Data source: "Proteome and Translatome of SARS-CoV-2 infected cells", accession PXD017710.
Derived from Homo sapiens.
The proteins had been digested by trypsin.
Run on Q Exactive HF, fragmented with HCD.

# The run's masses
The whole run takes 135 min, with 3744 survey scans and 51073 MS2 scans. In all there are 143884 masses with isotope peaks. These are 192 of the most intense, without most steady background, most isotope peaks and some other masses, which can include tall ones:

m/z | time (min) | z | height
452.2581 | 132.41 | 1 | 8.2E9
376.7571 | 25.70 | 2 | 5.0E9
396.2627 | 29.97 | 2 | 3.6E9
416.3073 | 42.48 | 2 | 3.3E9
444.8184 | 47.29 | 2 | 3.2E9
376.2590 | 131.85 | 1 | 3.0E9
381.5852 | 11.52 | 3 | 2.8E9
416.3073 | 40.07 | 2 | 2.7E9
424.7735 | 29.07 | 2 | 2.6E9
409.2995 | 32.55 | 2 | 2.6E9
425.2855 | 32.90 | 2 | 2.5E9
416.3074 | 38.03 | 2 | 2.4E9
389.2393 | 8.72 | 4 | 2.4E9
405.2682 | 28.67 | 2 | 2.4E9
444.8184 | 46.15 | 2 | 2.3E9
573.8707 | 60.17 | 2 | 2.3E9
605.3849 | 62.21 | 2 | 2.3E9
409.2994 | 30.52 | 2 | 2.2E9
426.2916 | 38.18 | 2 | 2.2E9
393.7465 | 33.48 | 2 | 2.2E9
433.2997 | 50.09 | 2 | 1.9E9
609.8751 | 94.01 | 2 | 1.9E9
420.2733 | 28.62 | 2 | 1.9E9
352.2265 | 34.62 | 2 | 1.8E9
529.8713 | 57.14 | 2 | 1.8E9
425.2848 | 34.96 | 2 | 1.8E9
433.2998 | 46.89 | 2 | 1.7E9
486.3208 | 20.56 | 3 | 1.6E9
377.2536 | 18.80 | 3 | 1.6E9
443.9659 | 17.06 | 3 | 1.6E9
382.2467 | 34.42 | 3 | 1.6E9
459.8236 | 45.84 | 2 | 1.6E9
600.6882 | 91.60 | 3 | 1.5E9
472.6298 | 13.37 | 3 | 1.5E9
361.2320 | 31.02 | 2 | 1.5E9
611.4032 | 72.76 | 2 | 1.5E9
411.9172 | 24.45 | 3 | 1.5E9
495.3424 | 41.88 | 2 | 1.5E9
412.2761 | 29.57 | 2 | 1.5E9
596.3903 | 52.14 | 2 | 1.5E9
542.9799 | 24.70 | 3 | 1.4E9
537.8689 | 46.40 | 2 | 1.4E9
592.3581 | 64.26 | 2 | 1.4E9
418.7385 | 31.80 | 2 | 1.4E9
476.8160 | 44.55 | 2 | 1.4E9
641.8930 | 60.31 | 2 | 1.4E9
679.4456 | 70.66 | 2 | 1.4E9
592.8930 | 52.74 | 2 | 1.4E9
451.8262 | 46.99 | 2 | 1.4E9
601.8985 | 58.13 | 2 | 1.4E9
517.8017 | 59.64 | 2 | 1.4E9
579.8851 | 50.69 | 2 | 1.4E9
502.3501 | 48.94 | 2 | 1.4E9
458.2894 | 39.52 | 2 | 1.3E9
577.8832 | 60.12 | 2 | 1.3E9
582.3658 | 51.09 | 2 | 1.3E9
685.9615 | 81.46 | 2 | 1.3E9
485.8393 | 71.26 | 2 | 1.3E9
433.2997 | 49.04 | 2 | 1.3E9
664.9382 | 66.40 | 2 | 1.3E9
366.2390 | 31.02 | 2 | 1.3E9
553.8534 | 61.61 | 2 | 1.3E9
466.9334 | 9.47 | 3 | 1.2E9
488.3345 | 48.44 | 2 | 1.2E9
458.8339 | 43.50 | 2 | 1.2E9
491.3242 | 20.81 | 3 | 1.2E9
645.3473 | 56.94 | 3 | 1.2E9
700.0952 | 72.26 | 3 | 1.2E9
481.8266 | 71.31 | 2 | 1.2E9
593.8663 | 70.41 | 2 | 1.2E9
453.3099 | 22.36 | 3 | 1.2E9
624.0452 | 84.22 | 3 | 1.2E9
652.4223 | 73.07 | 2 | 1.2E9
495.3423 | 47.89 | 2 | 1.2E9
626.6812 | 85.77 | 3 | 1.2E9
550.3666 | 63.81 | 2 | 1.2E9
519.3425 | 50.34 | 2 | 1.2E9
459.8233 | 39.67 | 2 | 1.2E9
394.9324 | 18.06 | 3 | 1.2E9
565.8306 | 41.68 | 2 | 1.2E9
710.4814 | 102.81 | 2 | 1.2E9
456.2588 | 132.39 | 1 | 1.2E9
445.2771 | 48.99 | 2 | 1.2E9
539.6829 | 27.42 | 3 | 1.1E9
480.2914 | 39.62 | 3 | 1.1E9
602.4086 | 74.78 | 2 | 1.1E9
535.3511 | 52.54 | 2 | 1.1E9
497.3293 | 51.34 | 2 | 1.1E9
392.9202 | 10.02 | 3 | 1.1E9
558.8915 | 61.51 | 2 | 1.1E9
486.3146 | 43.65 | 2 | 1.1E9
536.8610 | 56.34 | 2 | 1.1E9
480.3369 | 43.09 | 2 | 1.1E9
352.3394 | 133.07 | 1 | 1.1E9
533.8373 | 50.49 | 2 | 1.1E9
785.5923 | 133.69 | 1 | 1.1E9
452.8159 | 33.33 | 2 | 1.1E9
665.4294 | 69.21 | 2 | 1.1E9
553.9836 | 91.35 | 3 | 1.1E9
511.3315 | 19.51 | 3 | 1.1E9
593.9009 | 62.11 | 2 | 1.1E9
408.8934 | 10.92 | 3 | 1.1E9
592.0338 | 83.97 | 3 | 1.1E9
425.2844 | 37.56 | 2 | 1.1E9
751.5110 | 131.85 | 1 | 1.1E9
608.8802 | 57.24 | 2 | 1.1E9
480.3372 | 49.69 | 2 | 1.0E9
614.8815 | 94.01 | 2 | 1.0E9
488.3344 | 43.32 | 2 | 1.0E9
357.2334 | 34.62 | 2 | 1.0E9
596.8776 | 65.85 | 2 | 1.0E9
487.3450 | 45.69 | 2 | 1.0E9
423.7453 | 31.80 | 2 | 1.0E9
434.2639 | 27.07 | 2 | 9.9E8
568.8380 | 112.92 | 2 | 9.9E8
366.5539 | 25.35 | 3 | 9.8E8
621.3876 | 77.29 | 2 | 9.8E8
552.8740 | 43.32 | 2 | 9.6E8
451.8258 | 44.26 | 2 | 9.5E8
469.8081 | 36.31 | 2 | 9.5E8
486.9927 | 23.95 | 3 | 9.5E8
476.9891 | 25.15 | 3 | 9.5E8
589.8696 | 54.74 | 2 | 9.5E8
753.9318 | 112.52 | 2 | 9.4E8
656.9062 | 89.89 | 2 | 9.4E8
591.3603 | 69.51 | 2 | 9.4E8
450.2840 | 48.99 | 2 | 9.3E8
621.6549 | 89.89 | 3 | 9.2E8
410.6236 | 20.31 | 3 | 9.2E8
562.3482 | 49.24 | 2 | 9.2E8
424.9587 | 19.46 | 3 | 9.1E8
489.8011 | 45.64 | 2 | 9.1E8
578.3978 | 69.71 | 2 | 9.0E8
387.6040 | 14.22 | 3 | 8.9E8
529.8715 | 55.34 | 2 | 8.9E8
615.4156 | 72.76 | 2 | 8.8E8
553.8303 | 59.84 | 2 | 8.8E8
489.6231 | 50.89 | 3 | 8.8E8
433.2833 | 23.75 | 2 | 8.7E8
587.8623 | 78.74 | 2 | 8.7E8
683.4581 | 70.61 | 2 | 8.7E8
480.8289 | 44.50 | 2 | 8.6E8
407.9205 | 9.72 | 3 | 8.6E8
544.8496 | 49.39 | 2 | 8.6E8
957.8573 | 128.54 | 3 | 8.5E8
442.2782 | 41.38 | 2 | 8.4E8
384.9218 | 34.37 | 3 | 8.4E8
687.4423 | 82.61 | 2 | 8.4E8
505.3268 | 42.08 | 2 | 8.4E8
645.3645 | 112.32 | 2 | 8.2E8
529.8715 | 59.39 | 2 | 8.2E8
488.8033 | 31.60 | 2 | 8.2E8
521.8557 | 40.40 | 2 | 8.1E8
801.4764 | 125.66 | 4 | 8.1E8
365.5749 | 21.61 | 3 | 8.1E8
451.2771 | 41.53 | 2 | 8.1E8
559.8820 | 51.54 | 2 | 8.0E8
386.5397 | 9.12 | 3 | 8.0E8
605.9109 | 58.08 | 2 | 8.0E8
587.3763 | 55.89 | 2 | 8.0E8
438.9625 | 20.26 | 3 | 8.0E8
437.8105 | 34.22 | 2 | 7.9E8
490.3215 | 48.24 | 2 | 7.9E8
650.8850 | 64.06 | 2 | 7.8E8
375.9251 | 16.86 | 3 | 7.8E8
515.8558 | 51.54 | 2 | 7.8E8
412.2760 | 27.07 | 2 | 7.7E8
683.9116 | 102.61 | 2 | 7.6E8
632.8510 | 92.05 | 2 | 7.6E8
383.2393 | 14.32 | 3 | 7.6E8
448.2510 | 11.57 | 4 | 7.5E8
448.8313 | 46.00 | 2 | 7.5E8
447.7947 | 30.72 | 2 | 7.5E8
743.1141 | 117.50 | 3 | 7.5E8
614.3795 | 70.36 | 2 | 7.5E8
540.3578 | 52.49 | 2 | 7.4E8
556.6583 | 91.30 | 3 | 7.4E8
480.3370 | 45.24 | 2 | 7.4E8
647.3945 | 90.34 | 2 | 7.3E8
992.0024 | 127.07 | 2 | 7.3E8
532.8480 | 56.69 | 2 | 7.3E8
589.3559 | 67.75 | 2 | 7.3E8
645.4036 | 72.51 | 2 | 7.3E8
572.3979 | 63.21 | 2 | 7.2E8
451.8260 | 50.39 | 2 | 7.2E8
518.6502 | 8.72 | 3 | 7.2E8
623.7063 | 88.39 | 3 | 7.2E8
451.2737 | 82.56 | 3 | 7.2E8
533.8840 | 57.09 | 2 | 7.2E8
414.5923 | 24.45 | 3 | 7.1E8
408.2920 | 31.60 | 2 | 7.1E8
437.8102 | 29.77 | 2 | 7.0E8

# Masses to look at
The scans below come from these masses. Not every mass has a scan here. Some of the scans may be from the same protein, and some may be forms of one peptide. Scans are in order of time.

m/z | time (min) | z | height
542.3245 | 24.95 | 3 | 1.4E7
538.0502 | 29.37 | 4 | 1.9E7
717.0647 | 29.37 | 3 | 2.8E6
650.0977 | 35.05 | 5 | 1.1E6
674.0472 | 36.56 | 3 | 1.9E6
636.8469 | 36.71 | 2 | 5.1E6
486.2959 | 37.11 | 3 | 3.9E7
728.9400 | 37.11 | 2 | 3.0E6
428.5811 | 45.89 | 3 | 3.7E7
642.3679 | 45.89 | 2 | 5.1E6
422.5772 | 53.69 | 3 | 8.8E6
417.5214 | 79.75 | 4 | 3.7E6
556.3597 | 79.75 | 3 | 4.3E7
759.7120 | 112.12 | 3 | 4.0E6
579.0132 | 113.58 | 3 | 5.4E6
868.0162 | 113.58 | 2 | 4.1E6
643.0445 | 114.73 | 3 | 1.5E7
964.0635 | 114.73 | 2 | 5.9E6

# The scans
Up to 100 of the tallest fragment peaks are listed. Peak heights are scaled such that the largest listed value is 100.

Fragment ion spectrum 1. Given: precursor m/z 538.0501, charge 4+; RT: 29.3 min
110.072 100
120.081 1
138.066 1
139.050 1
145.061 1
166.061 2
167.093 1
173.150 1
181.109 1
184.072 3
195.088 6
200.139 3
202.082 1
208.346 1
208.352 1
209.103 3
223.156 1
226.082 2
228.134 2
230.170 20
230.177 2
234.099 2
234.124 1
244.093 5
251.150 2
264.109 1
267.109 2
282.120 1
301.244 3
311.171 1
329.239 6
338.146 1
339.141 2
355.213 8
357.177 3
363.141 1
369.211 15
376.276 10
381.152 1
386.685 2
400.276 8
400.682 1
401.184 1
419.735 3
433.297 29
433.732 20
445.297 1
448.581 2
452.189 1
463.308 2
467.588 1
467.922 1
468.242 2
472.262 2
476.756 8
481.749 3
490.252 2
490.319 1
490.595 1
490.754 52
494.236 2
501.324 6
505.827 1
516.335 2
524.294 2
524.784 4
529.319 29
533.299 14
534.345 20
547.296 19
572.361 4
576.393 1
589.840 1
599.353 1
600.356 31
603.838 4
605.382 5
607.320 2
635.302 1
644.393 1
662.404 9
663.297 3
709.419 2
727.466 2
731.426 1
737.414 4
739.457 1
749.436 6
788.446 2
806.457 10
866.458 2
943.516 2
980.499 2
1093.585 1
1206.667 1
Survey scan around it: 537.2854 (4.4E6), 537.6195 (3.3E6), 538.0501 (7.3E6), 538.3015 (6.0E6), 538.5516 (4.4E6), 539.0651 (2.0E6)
Peak assignments: 376.276 (y1 +K(+229.16)), 433.297 (y2 +G), 534.345 (y3 +T), 605.382 (y4 +A), 662.404 (y5 +G), 749.436 (y6 +S), 806.457 (y7 +G), 943.516 (y8 +H), 472.262 (y8++), 329.239 (b1 +(+229.16)-V), 400.276 (b2 +A), 529.319 (b3 +E), 600.356 (b4 +A), 737.414 (b5 +H), 369.211 (b5++), 866.458 (b6 +E), 433.732 (b6++), 980.499 (b7 +N), 490.754 (b7++), 1093.585 (b8 +I), 547.296 (b8++), 1206.667 (b9 +I), 603.838 (b9++), 448.581 (b10+++ +H), 467.588 (b11+++ +G), 516.335 (y3-H2O), 644.393 (y5-H2O), 731.426 (y6-H2O), 788.446 (y7-H2O), 481.749 (b7-H2O++), 301.244 (a1), 501.324 (a3), 572.361 (a4), 709.419 (a5), 145.061 (internal GS), 167.093 (internal HG-CO), 181.109 (internal AH-CO), 184.072 (internal GSG-H2O), 195.088 (internal HG), 200.139 (internal NI-CO), 202.082 (internal GSG), 209.103 (internal AH), 223.156 (internal IH-CO), 226.082 (internal EN-H2O), 228.134 (internal NI), 244.093 (internal EN), 251.150 (internal IH), 264.109 (internal HGS-H2O), 267.109 (internal HE), 282.120 (internal HGS), 338.146 (internal EAH), 339.141 (internal HGSG), 357.177 (internal ENI), 363.141 (internal HEN-H2O), 381.152 (internal HEN), 452.189 (internal AHEN), 494.236 (internal HENI), 110.072 (imm H), 230.170 (intact tag), 467.922 (b11+++ 13C)
Leading candidate: (+229.16)-VAEAHENIIHGSGATGK(+229.16)
Confidence: 99%

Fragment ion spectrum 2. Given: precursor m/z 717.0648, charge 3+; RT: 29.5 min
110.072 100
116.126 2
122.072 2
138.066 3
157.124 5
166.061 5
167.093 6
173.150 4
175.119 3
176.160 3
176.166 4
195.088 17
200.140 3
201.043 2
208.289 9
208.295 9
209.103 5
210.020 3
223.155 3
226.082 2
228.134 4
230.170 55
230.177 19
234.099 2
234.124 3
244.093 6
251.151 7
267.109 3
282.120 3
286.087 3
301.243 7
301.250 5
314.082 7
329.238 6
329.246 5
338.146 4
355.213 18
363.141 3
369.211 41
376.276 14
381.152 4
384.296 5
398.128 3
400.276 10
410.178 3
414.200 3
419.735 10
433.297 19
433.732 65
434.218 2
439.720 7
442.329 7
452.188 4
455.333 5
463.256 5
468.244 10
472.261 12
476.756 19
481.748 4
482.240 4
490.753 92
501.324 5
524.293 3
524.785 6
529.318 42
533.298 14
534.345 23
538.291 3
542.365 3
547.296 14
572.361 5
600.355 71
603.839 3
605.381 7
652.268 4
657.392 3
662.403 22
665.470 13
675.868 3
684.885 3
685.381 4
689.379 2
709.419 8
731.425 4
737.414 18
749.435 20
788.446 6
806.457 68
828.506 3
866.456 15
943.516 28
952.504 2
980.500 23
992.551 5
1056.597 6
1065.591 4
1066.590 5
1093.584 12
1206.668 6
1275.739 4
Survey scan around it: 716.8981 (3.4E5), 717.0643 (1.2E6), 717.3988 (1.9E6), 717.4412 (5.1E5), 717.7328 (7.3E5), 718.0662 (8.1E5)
The same neutral mass as scan 1, in a different charge state and at about the same time. Recurring here: that scan's y2, y3, y4, y5, y6, y7, y8 and y8++.
Peak assignments: 376.276 (y1 +K(+229.16)), 433.297 (y2 +G), 534.345 (y3 +T), 605.381 (y4 +A), 662.403 (y5 +G), 749.435 (y6 +S), 806.457 (y7 +G), 943.516 (y8 +H), 472.261 (y8++), 1056.597 (y9 +I), 329.238 (b1 +(+229.16)-V), 400.276 (b2 +A), 529.318 (b3 +E), 600.355 (b4 +A), 737.414 (b5 +H), 369.211 (b5++), 866.456 (b6 +E), 433.732 (b6++), 980.500 (b7 +N), 490.753 (b7++), 1093.584 (b8 +I), 547.296 (b8++), 1206.668 (b9 +I), 603.839 (b9++), 731.425 (y6-H2O), 788.446 (y7-H2O), 463.256 (y8-H2O++), 481.748 (b7-H2O++), 482.240 (b7-NH3++), 538.291 (b8-H2O++), 301.243 (a1), 501.324 (a3), 572.361 (a4), 709.419 (a5), 952.504 (a7), 1065.591 (a8), 167.093 (internal HG-CO), 195.088 (internal HG), 200.140 (internal NI-CO), 209.103 (internal AH), 223.155 (internal IH-CO), 226.082 (internal EN-H2O), 228.134 (internal NI), 244.093 (internal EN), 251.151 (internal IH), 267.109 (internal HE), 282.120 (internal HGS), 338.146 (internal EAH), 363.141 (internal HEN-H2O), 381.152 (internal HEN), 452.188 (internal AHEN), 110.072 (imm H), 230.170 (intact tag)
Leading candidate: (+229.16)-VAEAHENIIHGSGATGK(+229.16)
Confidence: 99%

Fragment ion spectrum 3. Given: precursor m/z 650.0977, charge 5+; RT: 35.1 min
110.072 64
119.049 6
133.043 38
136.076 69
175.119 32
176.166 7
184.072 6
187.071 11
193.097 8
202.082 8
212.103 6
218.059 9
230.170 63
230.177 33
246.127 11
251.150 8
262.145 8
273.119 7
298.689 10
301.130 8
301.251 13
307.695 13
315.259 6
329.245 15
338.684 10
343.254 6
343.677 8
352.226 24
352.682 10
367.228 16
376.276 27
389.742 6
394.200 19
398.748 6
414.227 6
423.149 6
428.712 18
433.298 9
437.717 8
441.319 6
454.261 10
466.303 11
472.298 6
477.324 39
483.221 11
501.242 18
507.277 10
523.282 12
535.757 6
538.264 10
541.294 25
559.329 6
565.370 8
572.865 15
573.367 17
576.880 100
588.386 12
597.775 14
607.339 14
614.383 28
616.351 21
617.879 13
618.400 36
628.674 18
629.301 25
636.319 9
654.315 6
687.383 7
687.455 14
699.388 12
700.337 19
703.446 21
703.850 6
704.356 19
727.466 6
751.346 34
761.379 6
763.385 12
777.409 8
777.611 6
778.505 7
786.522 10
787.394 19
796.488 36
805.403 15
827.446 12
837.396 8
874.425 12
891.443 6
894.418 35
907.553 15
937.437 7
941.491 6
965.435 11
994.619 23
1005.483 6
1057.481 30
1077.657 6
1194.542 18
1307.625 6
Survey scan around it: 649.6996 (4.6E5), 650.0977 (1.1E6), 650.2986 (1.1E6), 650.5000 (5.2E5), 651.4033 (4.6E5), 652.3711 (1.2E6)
Peak assignments: 175.119 (y1 +R), 501.242 (y4 +PND), 629.301 (y6 +GA), 700.337 (y7 +A), 837.396 (y8 +H), 894.418 (y9 +G), 1057.481 (y10 +Y), 1194.542 (y11 +H), 597.775 (y11++), 1307.625 (y12 +L), 654.315 (y12++), 703.850 (y13++ +V), 367.228 (b1 +(+229.16)-H), 454.261 (b2 +S), 541.294 (b3 +S), 704.356 (b4 +Y), 352.682 (b4++), 805.403 (b5 +T), 965.435 (b6 +C(+57.02)), 483.221 (b6++), 273.119 (y2-NH3), 523.282 (b3-H2O), 262.145 (b3-H2O++), 343.677 (b4-H2O++), 787.394 (b5-H2O), 394.200 (b5-H2O++), 777.409 (a5), 937.437 (a6), 184.072 (internal GSG-H2O), 202.082 (internal GSG), 110.072 (imm H), 133.043 (imm C(cam)), 136.076 (imm Y), 230.170 (intact tag)
Leading candidate: (+229.16)-HSSYTC(+57.02)IC(+57.02)GSGENSAVLHYGHAGAPNDR
Confidence: 99%

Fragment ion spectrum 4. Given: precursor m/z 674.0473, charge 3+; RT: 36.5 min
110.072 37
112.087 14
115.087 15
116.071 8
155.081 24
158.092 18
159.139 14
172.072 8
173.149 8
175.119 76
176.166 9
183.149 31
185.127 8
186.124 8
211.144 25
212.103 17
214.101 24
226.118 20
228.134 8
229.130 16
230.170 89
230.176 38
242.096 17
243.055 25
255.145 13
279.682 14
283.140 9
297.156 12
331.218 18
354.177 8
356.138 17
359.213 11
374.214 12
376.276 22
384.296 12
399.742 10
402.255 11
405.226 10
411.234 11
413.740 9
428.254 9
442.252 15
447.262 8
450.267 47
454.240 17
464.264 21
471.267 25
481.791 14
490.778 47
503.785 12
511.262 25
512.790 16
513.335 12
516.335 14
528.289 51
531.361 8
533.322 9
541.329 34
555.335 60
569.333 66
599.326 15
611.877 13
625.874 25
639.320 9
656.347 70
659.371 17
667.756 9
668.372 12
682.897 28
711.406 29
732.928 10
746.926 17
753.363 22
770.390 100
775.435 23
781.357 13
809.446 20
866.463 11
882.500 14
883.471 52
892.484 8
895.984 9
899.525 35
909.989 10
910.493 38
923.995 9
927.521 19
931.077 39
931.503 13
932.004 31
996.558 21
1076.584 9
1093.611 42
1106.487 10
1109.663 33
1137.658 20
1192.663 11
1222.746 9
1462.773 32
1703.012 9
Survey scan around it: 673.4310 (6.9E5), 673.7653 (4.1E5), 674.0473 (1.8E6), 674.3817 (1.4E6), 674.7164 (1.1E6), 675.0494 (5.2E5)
Peak assignments: 175.119 (y1 +R), 374.214 (y4 +GAA), 471.267 (y5 +P), 528.289 (y6 +G), 599.326 (y7 +A), 656.347 (y8 +G), 770.390 (y9 +N), 883.471 (y10 +L), 996.558 (y11 +L), 1093.611 (y12 +P), 1462.773 (y17), 331.218 (b1 +(+229.16)-T), 402.255 (b2 +A), 279.682 (b3++ +R), 413.740 (b7++), 927.521 (b8 +T), 464.264 (b8++), 512.790 (b9++ +P), 1137.658 (b10 +L), 569.333 (b10++), 625.874 (b11++ +L), 682.897 (b12++ +N), 711.406 (b13++ +G), 746.926 (b14++ +A), 775.435 (b15++ +G), 158.092 (y1-NH3), 229.130 (y2-NH3), 454.240 (y5-NH3), 511.262 (y6-NH3), 639.320 (y8-NH3), 753.363 (y9-NH3), 1076.584 (y12-NH3), 541.329 (b3-NH3), 809.446 (b7-NH3), 405.226 (b7-NH3++), 910.493 (b8-NH3), 503.785 (b9-H2O++), 899.525 (a8), 1109.663 (a10), 668.372 (precursor-NH3+++), 155.081 (internal PG), 172.072 (internal NG), 183.149 (internal PL-CO), 211.144 (internal PL), 212.103 (internal PGG), 226.118 (internal AGP), 228.134 (internal LN), 283.140 (internal GAGP), 297.156 (internal PGAA), 112.087 (imm R-NH3), 230.170 (intact tag)
Leading candidate: (+229.16)-TARPGGGTPLLNGAGPGAAR
Confidence: 99%

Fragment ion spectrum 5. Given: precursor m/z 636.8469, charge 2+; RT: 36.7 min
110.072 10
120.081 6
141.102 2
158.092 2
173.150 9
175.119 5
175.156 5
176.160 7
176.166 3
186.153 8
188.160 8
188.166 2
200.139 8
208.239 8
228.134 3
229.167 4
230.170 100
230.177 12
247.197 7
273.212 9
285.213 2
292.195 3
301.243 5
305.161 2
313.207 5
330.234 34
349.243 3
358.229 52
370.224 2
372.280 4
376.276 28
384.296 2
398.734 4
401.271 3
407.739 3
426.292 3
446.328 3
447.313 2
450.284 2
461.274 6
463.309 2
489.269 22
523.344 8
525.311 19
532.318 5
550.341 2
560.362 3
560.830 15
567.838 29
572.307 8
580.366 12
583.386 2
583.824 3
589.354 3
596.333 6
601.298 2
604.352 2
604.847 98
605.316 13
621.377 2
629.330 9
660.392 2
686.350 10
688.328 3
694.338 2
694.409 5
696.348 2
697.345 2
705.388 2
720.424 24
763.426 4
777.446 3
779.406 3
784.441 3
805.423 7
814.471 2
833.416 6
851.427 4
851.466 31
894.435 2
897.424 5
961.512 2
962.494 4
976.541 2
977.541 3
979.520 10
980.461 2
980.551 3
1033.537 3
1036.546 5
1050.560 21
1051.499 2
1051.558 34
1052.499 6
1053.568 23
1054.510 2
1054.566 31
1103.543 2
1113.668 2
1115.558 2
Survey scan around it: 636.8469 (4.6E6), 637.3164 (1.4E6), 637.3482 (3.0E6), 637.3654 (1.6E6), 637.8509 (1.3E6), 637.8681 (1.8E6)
Peak assignments: 376.276 (y1 +K(+229.16)), 523.344 (y2 +F), 580.366 (y3 +G), 358.229 (b1 +(+229.16)-Q), 489.269 (b2 +M), 897.424 (b6), 720.424 (y5-CH4SO), 851.466 (y6-CH4SO), 572.307 (b3-CH4SO), 629.330 (b4-CH4SO), 686.350 (b5-CH4SO), 833.416 (b6-CH4SO), 330.234 (a1), 461.274 (a2), 604.847 (precursor-CH4SO++), 120.081 (imm F), 230.170 (intact tag)
Leading candidate: (+229.16)-QMM(+15.99)GGFK(+229.16)
Confidence: 95%

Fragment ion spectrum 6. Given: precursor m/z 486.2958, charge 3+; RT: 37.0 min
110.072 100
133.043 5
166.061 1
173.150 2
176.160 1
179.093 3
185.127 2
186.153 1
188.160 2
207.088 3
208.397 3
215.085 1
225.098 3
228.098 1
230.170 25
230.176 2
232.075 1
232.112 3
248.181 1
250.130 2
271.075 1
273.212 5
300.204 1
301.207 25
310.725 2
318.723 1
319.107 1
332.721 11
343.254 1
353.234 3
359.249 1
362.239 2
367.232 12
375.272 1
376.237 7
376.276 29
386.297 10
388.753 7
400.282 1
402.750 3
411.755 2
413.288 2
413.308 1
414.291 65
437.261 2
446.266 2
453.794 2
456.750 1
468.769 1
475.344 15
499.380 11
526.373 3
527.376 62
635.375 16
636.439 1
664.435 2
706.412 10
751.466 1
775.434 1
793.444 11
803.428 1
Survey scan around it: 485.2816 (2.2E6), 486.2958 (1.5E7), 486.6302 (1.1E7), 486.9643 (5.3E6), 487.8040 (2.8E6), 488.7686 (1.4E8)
Peak assignments: 376.276 (y1 +K(+229.16)), 475.344 (y2 +V), 635.375 (y3 +C(+57.02)), 706.412 (y4 +A), 793.444 (y5 +S), 301.207 (b1 +(+229.16)-A), 414.291 (b2 +L), 527.376 (b3 +I), 664.435 (b4 +H), 332.721 (b4++), 751.466 (b5 +S), 376.237 (b5++), 411.755 (b6++ +A), 359.249 (y1-NH3), 775.434 (y5-H2O), 456.750 (y6-H2O++), 367.232 (b5-H2O++), 402.750 (b6-H2O++), 273.212 (a1), 386.297 (a2), 499.380 (a3), 636.439 (a4), 207.088 (internal HS-H2O), 225.098 (internal HS), 232.075 (internal AC(+57.02)), 319.107 (internal SAC(+57.02)), 110.072 (imm H), 133.043 (imm C(cam)), 230.170 (intact tag)
Leading candidate: (+229.16)-ALIHSAC(+57.02)VK(+229.16)
Confidence: 99%

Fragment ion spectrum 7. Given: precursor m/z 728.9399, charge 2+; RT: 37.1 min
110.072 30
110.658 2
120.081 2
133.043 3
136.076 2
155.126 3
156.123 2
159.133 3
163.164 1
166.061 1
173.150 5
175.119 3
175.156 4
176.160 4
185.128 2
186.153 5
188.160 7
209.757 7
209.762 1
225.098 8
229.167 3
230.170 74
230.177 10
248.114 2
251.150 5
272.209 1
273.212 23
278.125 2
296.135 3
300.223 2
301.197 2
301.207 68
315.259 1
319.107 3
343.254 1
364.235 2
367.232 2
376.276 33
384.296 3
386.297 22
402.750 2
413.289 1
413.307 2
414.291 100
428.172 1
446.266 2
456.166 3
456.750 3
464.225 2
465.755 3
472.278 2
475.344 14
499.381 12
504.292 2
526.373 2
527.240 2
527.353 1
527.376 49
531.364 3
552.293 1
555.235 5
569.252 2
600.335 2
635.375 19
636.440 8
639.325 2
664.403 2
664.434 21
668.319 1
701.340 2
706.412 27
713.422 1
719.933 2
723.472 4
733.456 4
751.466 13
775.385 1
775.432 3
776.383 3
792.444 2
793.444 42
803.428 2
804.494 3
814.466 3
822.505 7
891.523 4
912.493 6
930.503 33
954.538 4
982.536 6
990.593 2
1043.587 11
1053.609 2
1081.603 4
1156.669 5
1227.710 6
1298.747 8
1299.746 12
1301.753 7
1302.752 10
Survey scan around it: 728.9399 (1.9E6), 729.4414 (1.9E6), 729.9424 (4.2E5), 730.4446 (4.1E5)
The same neutral mass as scan 6, in a different charge state and at about the same time. Shared peaks include scan 6's b3, b4, b5, y1, y2, y3, y4 and y5.
Peak assignments: 376.276 (y1 +K(+229.16)), 475.344 (y2 +V), 635.375 (y3 +C(+57.02)), 706.412 (y4 +A), 793.444 (y5 +S), 930.503 (y6 +H), 465.755 (y6++), 1043.587 (y7 +I), 1156.669 (y8 +L), 301.207 (b1 +(+229.16)-A), 414.291 (b2 +L), 527.376 (b3 +I), 664.434 (b4 +H), 751.466 (b5 +S), 822.505 (b6 +A), 982.536 (b7 +C(+57.02)), 1081.603 (b8 +V), 775.432 (y5-H2O), 912.493 (y6-H2O), 456.750 (y6-H2O++), 733.456 (b5-H2O), 367.232 (b5-H2O++), 804.494 (b6-H2O), 402.750 (b6-H2O++), 273.212 (a1), 386.297 (a2), 499.381 (a3), 636.440 (a4), 723.472 (a5), 954.538 (a7), 1053.609 (a8), 719.933 (precursor-H2O++), 225.098 (internal HS), 251.150 (internal IH), 278.125 (internal HSA-H2O), 296.135 (internal HSA), 319.107 (internal SAC(+57.02)), 364.235 (internal LIH), 456.166 (internal HSAC(+57.02)), 110.072 (imm H), 133.043 (imm C(cam)), 230.170 (intact tag)
Leading candidate: (+229.16)-ALIHSAC(+57.02)VK(+229.16)
Confidence: 99%

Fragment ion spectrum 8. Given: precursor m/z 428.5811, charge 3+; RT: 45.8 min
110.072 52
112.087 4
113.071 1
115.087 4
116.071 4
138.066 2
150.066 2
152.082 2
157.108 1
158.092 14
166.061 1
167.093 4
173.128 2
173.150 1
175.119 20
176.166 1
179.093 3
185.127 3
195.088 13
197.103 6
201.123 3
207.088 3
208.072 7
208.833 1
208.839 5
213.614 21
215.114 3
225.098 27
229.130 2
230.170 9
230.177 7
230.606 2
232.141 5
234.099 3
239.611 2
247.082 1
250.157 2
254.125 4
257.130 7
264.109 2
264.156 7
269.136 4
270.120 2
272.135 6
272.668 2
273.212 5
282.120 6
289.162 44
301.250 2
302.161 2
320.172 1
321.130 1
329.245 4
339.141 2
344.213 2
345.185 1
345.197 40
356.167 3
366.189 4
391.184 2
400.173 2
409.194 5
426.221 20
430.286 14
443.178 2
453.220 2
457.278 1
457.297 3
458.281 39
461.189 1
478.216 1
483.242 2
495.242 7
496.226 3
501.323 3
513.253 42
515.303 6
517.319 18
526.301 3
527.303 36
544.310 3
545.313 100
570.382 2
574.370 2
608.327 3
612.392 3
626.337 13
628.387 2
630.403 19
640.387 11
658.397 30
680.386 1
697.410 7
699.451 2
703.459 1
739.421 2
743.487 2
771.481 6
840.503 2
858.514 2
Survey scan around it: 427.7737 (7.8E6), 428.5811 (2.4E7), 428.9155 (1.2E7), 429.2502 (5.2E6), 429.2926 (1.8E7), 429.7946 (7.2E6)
Peak assignments: 175.119 (y1 +R), 232.141 (y2 +G), 289.162 (y3 +G), 426.221 (y4 +H), 213.614 (y4++), 513.253 (y5 +S), 257.130 (y5++), 626.337 (y6 +L), 739.421 (y7 +L), 345.197 (b1 +(+229.16)-D), 458.281 (b2 +L), 545.313 (b3 +S), 658.397 (b4 +L), 771.481 (b5 +L), 858.514 (b6 +S), 157.108 (y1-H2O), 158.092 (y1-NH3), 215.114 (y2-NH3), 272.135 (y3-NH3), 409.194 (y4-NH3), 495.242 (y5-H2O), 496.226 (y5-NH3), 608.327 (y6-H2O), 527.303 (b3-H2O), 640.387 (b4-H2O), 840.503 (b6-H2O), 430.286 (a2), 517.319 (a3), 630.403 (a4), 743.487 (a5), 167.093 (internal HG-CO), 173.128 (internal LS-CO), 195.088 (internal HG), 197.103 (internal SH-CO), 201.123 (internal LS), 207.088 (internal SH-H2O), 225.098 (internal SH), 264.109 (internal SHG-H2O), 282.120 (internal SHG), 339.141 (internal SHGG), 110.072 (imm H), 112.087 (imm R-NH3), 230.170 (intact tag)
Leading candidate: (+229.16)-DLSLLSHGGR
Confidence: 99%

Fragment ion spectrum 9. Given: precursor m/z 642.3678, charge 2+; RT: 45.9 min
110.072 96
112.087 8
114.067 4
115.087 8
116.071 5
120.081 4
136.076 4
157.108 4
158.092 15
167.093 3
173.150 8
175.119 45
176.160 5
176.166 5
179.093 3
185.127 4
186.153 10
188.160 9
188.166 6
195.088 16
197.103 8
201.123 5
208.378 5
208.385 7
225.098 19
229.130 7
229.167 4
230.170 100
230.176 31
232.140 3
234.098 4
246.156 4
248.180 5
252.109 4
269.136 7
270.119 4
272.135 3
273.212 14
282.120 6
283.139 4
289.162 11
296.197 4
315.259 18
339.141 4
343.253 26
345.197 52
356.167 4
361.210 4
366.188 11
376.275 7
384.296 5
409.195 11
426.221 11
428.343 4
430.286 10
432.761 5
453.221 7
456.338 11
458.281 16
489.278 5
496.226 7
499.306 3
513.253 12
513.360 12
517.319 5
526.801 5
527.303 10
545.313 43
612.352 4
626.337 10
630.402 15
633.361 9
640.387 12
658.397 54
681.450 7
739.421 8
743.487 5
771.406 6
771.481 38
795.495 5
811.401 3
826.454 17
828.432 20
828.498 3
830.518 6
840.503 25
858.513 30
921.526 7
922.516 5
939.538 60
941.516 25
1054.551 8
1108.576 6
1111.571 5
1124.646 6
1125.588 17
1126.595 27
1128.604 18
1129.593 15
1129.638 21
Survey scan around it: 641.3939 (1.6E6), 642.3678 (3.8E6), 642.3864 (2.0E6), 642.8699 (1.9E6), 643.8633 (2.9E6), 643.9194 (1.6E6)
The same neutral mass as scan 8, at another charge and at about the same time. Shared peaks include that scan's b6, y1, y2, y3, y4, y5, y6 and y7.
Peak assignments: 175.119 (y1 +R), 232.140 (y2 +G), 289.162 (y3 +G), 426.221 (y4 +H), 513.253 (y5 +S), 626.337 (y6 +L), 739.421 (y7 +L), 826.454 (y8 +S), 939.538 (y9 +L), 345.197 (b1 +(+229.16)-D), 458.281 (b2 +L), 545.313 (b3 +S), 658.397 (b4 +L), 771.481 (b5 +L), 858.513 (b6 +S), 526.801 (b8++ +HG), 157.108 (y1-H2O), 158.092 (y1-NH3), 272.135 (y3-NH3), 409.195 (y4-NH3), 496.226 (y5-NH3), 361.210 (y7-H2O++), 921.526 (y9-H2O), 922.516 (y9-NH3), 527.303 (b3-H2O), 640.387 (b4-H2O), 840.503 (b6-H2O), 430.286 (a2), 517.319 (a3), 630.402 (a4), 743.487 (a5), 830.518 (a6), 633.361 (precursor-H2O++), 167.093 (internal HG-CO), 195.088 (internal HG), 197.103 (internal SH-CO), 201.123 (internal LS), 225.098 (internal SH), 252.109 (internal HGG), 282.120 (internal SHG), 339.141 (internal SHGG), 110.072 (imm H), 112.087 (imm R-NH3), 230.170 (intact tag)
Leading candidate: (+229.16)-DLSLLSHGGR
Confidence: 99%

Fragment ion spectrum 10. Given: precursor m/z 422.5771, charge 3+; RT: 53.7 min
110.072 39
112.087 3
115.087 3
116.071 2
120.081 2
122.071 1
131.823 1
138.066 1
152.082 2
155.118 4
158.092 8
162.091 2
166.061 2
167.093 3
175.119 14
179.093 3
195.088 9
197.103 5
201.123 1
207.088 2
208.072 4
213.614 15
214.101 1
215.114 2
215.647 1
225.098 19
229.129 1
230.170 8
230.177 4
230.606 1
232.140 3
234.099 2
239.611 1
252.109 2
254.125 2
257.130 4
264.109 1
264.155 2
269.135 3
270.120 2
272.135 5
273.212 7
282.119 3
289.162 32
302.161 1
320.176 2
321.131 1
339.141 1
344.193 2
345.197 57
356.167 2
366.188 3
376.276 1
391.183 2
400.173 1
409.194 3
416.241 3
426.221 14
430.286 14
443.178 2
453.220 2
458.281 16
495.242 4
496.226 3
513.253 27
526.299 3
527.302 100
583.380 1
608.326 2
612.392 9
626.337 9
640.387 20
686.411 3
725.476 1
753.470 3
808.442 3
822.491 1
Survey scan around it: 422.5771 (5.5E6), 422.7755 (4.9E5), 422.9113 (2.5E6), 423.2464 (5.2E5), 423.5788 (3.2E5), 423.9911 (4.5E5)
Against scan 9, the neutral mass is about 18.01 Da lighter. Shared peaks include scan 9's b1, b2, y1, y2, y3, y4, y5 and y6. Shifted by that mass: that scan's b3 to 527.302, b4 to 640.387, b5 to 753.470, y8 to 808.442.
Peak assignments: 175.119 (y1 +R), 232.140 (y2 +G), 289.162 (y3 +G), 426.221 (y4 +H), 213.614 (y4++), 513.253 (y5 +S), 257.130 (y5++), 626.337 (y6 +L), 808.442 (y8 +S(-18.01)L), 345.197 (b1 +(+229.16)-D), 458.281 (b2 +L), 527.302 (b3 +S(-18.01)), 640.387 (b4 +L), 753.470 (b5 +L), 158.092 (y1-NH3), 215.114 (y2-NH3), 272.135 (y3-NH3), 409.194 (y4-NH3), 495.242 (y5-H2O), 496.226 (y5-NH3), 608.326 (y6-H2O), 822.491 (b6-H2O), 430.286 (a2), 612.392 (a4), 725.476 (a5), 167.093 (internal HG-CO), 195.088 (internal HG), 197.103 (internal SH-CO), 201.123 (internal LS), 207.088 (internal SH-H2O), 225.098 (internal SH), 252.109 (internal HGG), 264.109 (internal SHG-H2O), 282.119 (internal SHG), 339.141 (internal SHGG), 110.072 (imm H), 112.087 (imm R-NH3), 230.170 (intact tag)
Leading candidate: (+229.16)-DLS(-18.01)LLSHGGR
Confidence: 90%

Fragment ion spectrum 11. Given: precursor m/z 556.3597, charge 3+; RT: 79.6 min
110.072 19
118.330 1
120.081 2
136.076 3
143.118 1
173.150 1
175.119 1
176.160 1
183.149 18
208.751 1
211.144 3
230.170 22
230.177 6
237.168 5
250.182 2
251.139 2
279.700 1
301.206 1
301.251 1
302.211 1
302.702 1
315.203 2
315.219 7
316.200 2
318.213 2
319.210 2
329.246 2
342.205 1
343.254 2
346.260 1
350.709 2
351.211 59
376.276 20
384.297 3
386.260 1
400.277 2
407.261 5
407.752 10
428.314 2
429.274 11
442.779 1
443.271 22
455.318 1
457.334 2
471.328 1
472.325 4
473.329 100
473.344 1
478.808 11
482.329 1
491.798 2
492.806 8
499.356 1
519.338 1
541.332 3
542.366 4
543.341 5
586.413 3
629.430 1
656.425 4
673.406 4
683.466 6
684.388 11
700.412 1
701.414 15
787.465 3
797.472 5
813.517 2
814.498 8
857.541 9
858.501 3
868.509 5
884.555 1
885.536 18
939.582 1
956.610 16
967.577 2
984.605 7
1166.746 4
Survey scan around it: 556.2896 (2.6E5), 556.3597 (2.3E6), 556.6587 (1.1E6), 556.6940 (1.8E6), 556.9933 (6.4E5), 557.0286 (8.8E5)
Peak assignments: 376.276 (y1 +K(+229.16)), 473.329 (y2 +P), 237.168 (y2++), 586.413 (y3 +I), 683.466 (y4 +P), 343.254 (b1 +(+229.16)-L), 499.356 (b2 +R), 250.182 (b2++), 701.414 (b4 +SD), 351.211 (b4++), 814.498 (b5 +I), 407.752 (b5++), 885.536 (b6 +A), 443.271 (b6++), 984.605 (b7 +V), 492.806 (b7++), 541.332 (b8++ +P), 455.318 (y2-H2O), 482.329 (b2-NH3), 684.388 (b4-NH3), 342.205 (b4-H2O++), 797.472 (b5-NH3), 868.509 (b6-NH3), 967.577 (b7-NH3), 857.541 (a6), 956.610 (a7), 183.149 (internal PI-CO), 211.144 (internal PI), 230.170 (intact tag)
Leading candidate: (+229.16)-LRSDIAVPIPK(+229.16)
Confidence: 99%

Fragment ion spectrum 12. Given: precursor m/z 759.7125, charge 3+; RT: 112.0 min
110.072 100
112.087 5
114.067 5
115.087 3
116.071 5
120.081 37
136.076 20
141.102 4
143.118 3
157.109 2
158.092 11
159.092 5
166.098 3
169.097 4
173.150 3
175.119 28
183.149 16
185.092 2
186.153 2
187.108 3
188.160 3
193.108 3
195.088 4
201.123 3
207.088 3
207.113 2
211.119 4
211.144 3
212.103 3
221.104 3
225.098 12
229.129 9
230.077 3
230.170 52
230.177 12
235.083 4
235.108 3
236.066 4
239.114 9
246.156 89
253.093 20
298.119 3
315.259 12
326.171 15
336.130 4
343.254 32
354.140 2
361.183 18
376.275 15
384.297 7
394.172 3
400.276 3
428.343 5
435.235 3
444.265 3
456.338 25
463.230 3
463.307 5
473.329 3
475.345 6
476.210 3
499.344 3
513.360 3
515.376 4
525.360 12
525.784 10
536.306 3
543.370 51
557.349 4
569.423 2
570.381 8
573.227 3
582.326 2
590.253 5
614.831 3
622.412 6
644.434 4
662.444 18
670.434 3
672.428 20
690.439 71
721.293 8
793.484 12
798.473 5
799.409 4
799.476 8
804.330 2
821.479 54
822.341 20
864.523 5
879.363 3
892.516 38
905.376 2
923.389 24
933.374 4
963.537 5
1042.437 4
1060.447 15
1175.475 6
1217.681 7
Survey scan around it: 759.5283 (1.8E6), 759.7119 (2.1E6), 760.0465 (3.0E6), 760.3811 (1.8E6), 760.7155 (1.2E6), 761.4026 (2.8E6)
Peak assignments: 175.119 (y1 +R), 246.156 (y2 +A), 361.183 (y3 +D), 476.210 (y4 +D), 590.253 (y5 +N), 721.293 (y6 +M), 822.341 (y7 +T), 923.389 (y8 +T), 1060.447 (y9 +H), 1175.475 (y10 +D), 343.254 (b1 +(+229.16)-L), 456.338 (b2 +L), 543.370 (b3 +S), 690.439 (b4 +F), 821.479 (b5 +M), 892.516 (b6 +A), 1217.681 (b9 +PID), 157.109 (y1-H2O), 158.092 (y1-NH3), 229.129 (y2-NH3), 573.227 (y5-NH3), 804.330 (y7-H2O), 905.376 (y8-H2O), 1042.437 (y9-H2O), 525.360 (b3-H2O), 672.428 (b4-H2O), 315.259 (a1), 428.343 (a2), 515.376 (a3), 662.444 (a4), 793.484 (a5), 864.523 (a6), 141.102 (internal AP-CO), 169.097 (internal AP), 183.149 (internal PI-CO), 201.123 (internal LS), 207.113 (internal SF-CO), 211.119 (internal HT-CO), 211.144 (internal PI), 221.104 (internal HT-H2O), 225.098 (internal DH-CO), 230.077 (internal ND), 235.108 (internal SF), 239.114 (internal HT), 253.093 (internal DH), 326.171 (internal PID), 336.130 (internal DHT-H2O), 354.140 (internal DHT), 463.230 (internal PIDH), 110.072 (imm H), 112.087 (imm R-NH3), 120.081 (imm F), 230.170 (intact tag)
Leading candidate: (+229.16)-LLSFMAPIDHTTMNDDAR
Confidence: 99%

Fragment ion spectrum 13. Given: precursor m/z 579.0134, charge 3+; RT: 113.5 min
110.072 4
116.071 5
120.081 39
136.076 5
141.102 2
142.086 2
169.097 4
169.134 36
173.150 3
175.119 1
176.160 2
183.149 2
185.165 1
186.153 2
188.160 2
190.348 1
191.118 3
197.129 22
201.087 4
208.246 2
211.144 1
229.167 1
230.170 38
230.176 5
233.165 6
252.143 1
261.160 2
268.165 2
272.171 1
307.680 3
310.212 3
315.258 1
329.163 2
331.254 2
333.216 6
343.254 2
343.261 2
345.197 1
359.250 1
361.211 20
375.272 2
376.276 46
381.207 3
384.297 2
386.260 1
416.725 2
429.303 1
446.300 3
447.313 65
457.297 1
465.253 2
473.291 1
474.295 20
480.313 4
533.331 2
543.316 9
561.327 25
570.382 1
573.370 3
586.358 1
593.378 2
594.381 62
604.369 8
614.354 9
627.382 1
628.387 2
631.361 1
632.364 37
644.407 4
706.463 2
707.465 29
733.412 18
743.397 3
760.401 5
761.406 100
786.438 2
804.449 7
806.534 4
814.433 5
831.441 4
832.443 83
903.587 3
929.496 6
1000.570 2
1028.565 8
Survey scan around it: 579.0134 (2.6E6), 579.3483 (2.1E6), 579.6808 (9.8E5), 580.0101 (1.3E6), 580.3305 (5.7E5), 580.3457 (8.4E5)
Peak assignments: 376.276 (y1 +K(+229.16)), 447.313 (y2 +A), 594.381 (y3 +F), 707.465 (y4 +L), 806.534 (y5 +V), 903.587 (y6 +P), 361.211 (b1 +(+229.16)-M), 474.295 (b2 +I), 561.327 (b3 +S), 632.364 (b4 +A), 761.406 (b5 +E), 832.443 (b6 +A), 929.496 (b7 +P), 1028.565 (b8 +V), 359.250 (y1-NH3), 429.303 (y2-H2O), 543.316 (b3-H2O), 614.354 (b4-H2O), 743.397 (b5-H2O), 814.433 (b6-H2O), 333.216 (a1), 446.300 (a2), 533.331 (a3), 604.369 (a4), 733.412 (a5), 804.449 (a6), 1000.570 (a8), 141.102 (internal AP-CO), 169.097 (internal AP), 169.134 (internal PV-CO), 197.129 (internal PV), 201.087 (internal AE), 233.165 (internal LF-CO), 261.160 (internal LF), 268.165 (internal APV), 310.212 (internal PVL), 120.081 (imm F), 230.170 (intact tag)
Leading candidate: (+229.16)-MISAEAPVLFAK(+229.16)
Confidence: 99%

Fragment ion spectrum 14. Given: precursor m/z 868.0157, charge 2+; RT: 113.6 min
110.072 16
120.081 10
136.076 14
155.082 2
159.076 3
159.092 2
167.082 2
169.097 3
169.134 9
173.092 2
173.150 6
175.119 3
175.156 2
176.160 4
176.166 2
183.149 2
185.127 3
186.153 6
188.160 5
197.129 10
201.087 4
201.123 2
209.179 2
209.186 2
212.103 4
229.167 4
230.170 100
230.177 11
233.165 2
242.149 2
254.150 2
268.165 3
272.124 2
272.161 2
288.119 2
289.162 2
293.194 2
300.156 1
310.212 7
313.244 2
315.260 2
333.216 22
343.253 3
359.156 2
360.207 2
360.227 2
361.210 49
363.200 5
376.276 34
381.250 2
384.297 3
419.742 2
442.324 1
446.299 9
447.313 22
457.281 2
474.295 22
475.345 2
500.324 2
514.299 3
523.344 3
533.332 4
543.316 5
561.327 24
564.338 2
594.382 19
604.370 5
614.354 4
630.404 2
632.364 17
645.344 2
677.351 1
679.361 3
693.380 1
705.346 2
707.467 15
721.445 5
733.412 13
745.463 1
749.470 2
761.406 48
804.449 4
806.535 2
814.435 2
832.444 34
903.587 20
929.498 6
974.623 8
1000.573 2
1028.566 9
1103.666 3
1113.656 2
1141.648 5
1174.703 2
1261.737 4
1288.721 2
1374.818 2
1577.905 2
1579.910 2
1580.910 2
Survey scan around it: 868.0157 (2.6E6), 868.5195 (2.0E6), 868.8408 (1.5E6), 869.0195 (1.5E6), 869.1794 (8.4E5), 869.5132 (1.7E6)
Same neutral mass as scan 13, in a different charge state and at about the same time. Recurring here: that scan's b7, b8, y1, y2, y3, y4, y5 and y6.
Peak assignments: 376.276 (y1 +K(+229.16)), 447.313 (y2 +A), 594.382 (y3 +F), 707.467 (y4 +L), 806.535 (y5 +V), 903.587 (y6 +P), 974.623 (y7 +A), 1103.666 (y8 +E), 1174.703 (y9 +A), 1261.737 (y10 +S), 1374.818 (y11 +I), 361.210 (b1 +(+229.16)-M), 474.295 (b2 +I), 561.327 (b3 +S), 632.364 (b4 +A), 761.406 (b5 +E), 832.444 (b6 +A), 929.498 (b7 +P), 1028.566 (b8 +V), 1141.648 (b9 +L), 1288.721 (b10 +F), 543.316 (b3-H2O), 614.354 (b4-H2O), 814.435 (b6-H2O), 333.216 (a1), 446.299 (a2), 533.332 (a3), 604.370 (a4), 733.412 (a5), 804.449 (a6), 1000.573 (a8), 1113.656 (a9), 159.076 (internal SA), 169.097 (internal AP), 169.134 (internal PV-CO), 173.092 (internal AE-CO), 197.129 (internal PV), 201.087 (internal AE), 201.123 (internal IS), 254.150 (internal ISA-H2O), 268.165 (internal APV), 272.124 (internal AEA), 272.161 (internal ISA), 288.119 (internal SAE), 310.212 (internal PVL), 359.156 (internal SAEA), 360.227 (internal VLF), 381.250 (internal APVL), 457.281 (internal PVLF), 120.081 (imm F), 230.170 (intact tag)
Leading candidate: (+229.16)-MISAEAPVLFAK(+229.16)
Confidence: 99%

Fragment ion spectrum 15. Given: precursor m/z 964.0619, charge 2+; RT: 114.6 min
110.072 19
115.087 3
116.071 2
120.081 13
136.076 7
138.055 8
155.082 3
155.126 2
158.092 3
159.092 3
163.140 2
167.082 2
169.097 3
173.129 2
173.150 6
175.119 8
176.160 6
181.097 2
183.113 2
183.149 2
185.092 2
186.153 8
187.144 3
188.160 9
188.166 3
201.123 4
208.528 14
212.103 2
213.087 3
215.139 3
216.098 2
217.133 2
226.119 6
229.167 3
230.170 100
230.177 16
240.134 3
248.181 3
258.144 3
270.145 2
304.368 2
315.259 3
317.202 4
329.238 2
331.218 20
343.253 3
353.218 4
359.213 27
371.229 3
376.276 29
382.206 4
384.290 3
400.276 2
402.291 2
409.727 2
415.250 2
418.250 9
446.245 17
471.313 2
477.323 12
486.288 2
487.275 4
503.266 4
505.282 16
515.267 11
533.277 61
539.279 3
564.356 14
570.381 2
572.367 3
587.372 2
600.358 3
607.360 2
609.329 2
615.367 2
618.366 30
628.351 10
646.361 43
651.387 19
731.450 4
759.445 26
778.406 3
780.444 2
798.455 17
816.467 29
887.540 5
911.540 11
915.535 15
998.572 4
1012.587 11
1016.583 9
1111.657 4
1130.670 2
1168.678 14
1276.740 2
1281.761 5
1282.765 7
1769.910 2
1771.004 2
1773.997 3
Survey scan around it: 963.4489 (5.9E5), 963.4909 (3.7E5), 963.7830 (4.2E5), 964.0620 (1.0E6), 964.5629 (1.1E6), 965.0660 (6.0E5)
Peak assignments: 376.276 (y1 +K(+229.16)), 477.323 (y2 +T), 564.356 (y3 +S), 651.387 (y4 +S), 798.455 (y5 +F), 911.540 (y6 +L), 1012.587 (y7 +T), 1111.657 (y8 +V), 1168.678 (y9 +G), 1281.761 (y10 +I), 359.213 (b1 +(+229.16)-E), 446.245 (b2 +S), 533.277 (b3 +S), 646.361 (b4 +I), 759.445 (b5 +I), 816.467 (b6 +G), 915.535 (b7 +V), 1016.583 (b8 +T), 1276.740 (b10 +LF), 780.444 (y5-H2O), 515.267 (b3-H2O), 628.351 (b4-H2O), 998.572 (b8-H2O), 331.218 (a1), 418.250 (a2), 505.282 (a3), 618.366 (a4), 731.450 (a5), 887.540 (a7), 173.129 (internal SI-CO), 183.113 (internal SI-H2O), 187.144 (internal TL-CO), 201.123 (internal SI), 215.139 (internal TL), 240.134 (internal GVT-H2O), 258.144 (internal GVT), 371.229 (internal SIIG), 120.081 (imm F), 230.170 (intact tag), 1282.765 (y10 13C)
Leading candidate: (+229.16)-ESSIIGVTLFSSTK(+229.16)
Confidence: 99%

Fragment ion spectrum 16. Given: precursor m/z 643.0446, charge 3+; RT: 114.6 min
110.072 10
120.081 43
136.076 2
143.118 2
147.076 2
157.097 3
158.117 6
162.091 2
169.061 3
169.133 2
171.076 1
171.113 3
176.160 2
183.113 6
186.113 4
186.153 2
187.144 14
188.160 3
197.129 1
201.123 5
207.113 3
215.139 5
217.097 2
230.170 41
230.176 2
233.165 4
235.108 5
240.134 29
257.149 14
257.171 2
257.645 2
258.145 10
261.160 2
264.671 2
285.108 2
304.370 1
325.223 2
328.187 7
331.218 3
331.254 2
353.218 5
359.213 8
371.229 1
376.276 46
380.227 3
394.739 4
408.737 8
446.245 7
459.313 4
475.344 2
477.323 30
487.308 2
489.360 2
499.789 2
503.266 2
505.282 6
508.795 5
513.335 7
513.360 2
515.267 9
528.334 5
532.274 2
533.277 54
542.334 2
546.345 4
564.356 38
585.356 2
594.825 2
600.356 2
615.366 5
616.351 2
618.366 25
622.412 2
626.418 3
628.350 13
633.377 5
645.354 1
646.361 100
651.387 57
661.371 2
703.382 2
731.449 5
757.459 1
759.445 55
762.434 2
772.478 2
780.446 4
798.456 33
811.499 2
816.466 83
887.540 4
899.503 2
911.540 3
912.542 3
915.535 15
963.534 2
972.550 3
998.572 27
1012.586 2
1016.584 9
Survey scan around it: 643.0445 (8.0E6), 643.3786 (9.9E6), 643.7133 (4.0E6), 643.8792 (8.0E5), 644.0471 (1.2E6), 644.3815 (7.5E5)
The same neutral mass as scan 15, at another charge and at about the same time. The peaks in common include that scan's b8, y1, y2, y3, y4, y5, y6 and y7.
Peak assignments: 376.276 (y1 +K(+229.16)), 477.323 (y2 +T), 564.356 (y3 +S), 651.387 (y4 +S), 798.456 (y5 +F), 911.540 (y6 +L), 1012.586 (y7 +T), 359.213 (b1 +(+229.16)-E), 446.245 (b2 +S), 533.277 (b3 +S), 646.361 (b4 +I), 759.445 (b5 +I), 816.466 (b6 +G), 915.535 (b7 +V), 1016.584 (b8 +T), 459.313 (y2-H2O), 546.345 (y3-H2O), 633.377 (y4-H2O), 780.446 (y5-H2O), 515.267 (b3-H2O), 628.350 (b4-H2O), 998.572 (b8-H2O), 331.218 (a1), 505.282 (a3), 618.366 (a4), 731.449 (a5), 887.540 (a7), 143.118 (internal IG-CO), 157.097 (internal GV), 171.113 (internal IG), 183.113 (internal SI-H2O), 187.144 (internal TL-CO), 197.129 (internal TL-H2O), 201.123 (internal SI), 207.113 (internal FS-CO), 215.139 (internal TL), 217.097 (internal FS-H2O), 233.165 (internal LF-CO), 235.108 (internal FS), 240.134 (internal GVT-H2O), 258.145 (internal GVT), 261.160 (internal LF), 371.229 (internal SIIG), 120.081 (imm F), 230.170 (intact tag), 912.542 (y6 13C)
Leading candidate: (+229.16)-ESSIIGVTLFSSTK(+229.16)
Confidence: 99%

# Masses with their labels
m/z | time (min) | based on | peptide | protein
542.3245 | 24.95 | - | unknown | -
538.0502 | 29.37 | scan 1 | (+229.16)-VAEAHENIIHGSGATGK(+229.16) | CRYZ
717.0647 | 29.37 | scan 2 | (+229.16)-VAEAHENIIHGSGATGK(+229.16) | CRYZ
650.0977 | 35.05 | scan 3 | (+229.16)-HSSYTC(+57.02)IC(+57.02)GSGENSAVLHYGHAGAPNDR | PEPD
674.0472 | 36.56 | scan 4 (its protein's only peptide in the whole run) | (+229.16)-TARPGGGTPLLNGAGPGAAR | CLCN7 (rests on one peptide)
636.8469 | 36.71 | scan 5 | (+229.16)-QMM(+15.99)GGFK(+229.16) | PACSIN2
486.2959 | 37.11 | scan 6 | (+229.16)-ALIHSAC(+57.02)VK(+229.16) | CRYZ
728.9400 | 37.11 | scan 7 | (+229.16)-ALIHSAC(+57.02)VK(+229.16) | CRYZ
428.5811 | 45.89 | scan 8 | (+229.16)-DLSLLSHGGR | CRYZ
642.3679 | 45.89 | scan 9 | (+229.16)-DLSLLSHGGR | CRYZ
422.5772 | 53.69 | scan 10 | (+229.16)-DLS(-18.01)LLSHGGR | CRYZ
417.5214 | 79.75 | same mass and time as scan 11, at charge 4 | (+229.16)-LRSDIAVPIPK(+229.16) | CRYZ
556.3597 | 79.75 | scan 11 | (+229.16)-LRSDIAVPIPK(+229.16) | CRYZ
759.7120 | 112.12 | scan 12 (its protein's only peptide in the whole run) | (+229.16)-LLSFMAPIDHTTMNDDAR | AATF (rests on one peptide)
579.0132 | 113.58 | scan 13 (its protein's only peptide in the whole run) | (+229.16)-MISAEAPVLFAK(+229.16) | NFYC (rests on one peptide)
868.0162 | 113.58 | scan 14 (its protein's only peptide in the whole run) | (+229.16)-MISAEAPVLFAK(+229.16) | NFYC (rests on one peptide)
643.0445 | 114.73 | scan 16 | (+229.16)-ESSIIGVTLFSSTK(+229.16) | CRYZ
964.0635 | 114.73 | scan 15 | (+229.16)-ESSIIGVTLFSSTK(+229.16) | CRYZ

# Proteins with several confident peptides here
- Scans 1, 2, 6, 7, 8, 9, 10, 11, 15 and 16: 5 peptides of Quinone oxidoreductase (CRYZ, Q08257). These scans cover residues 24-34, 139-147, 233-242, 263-276 and 308-324 of its 329 residues.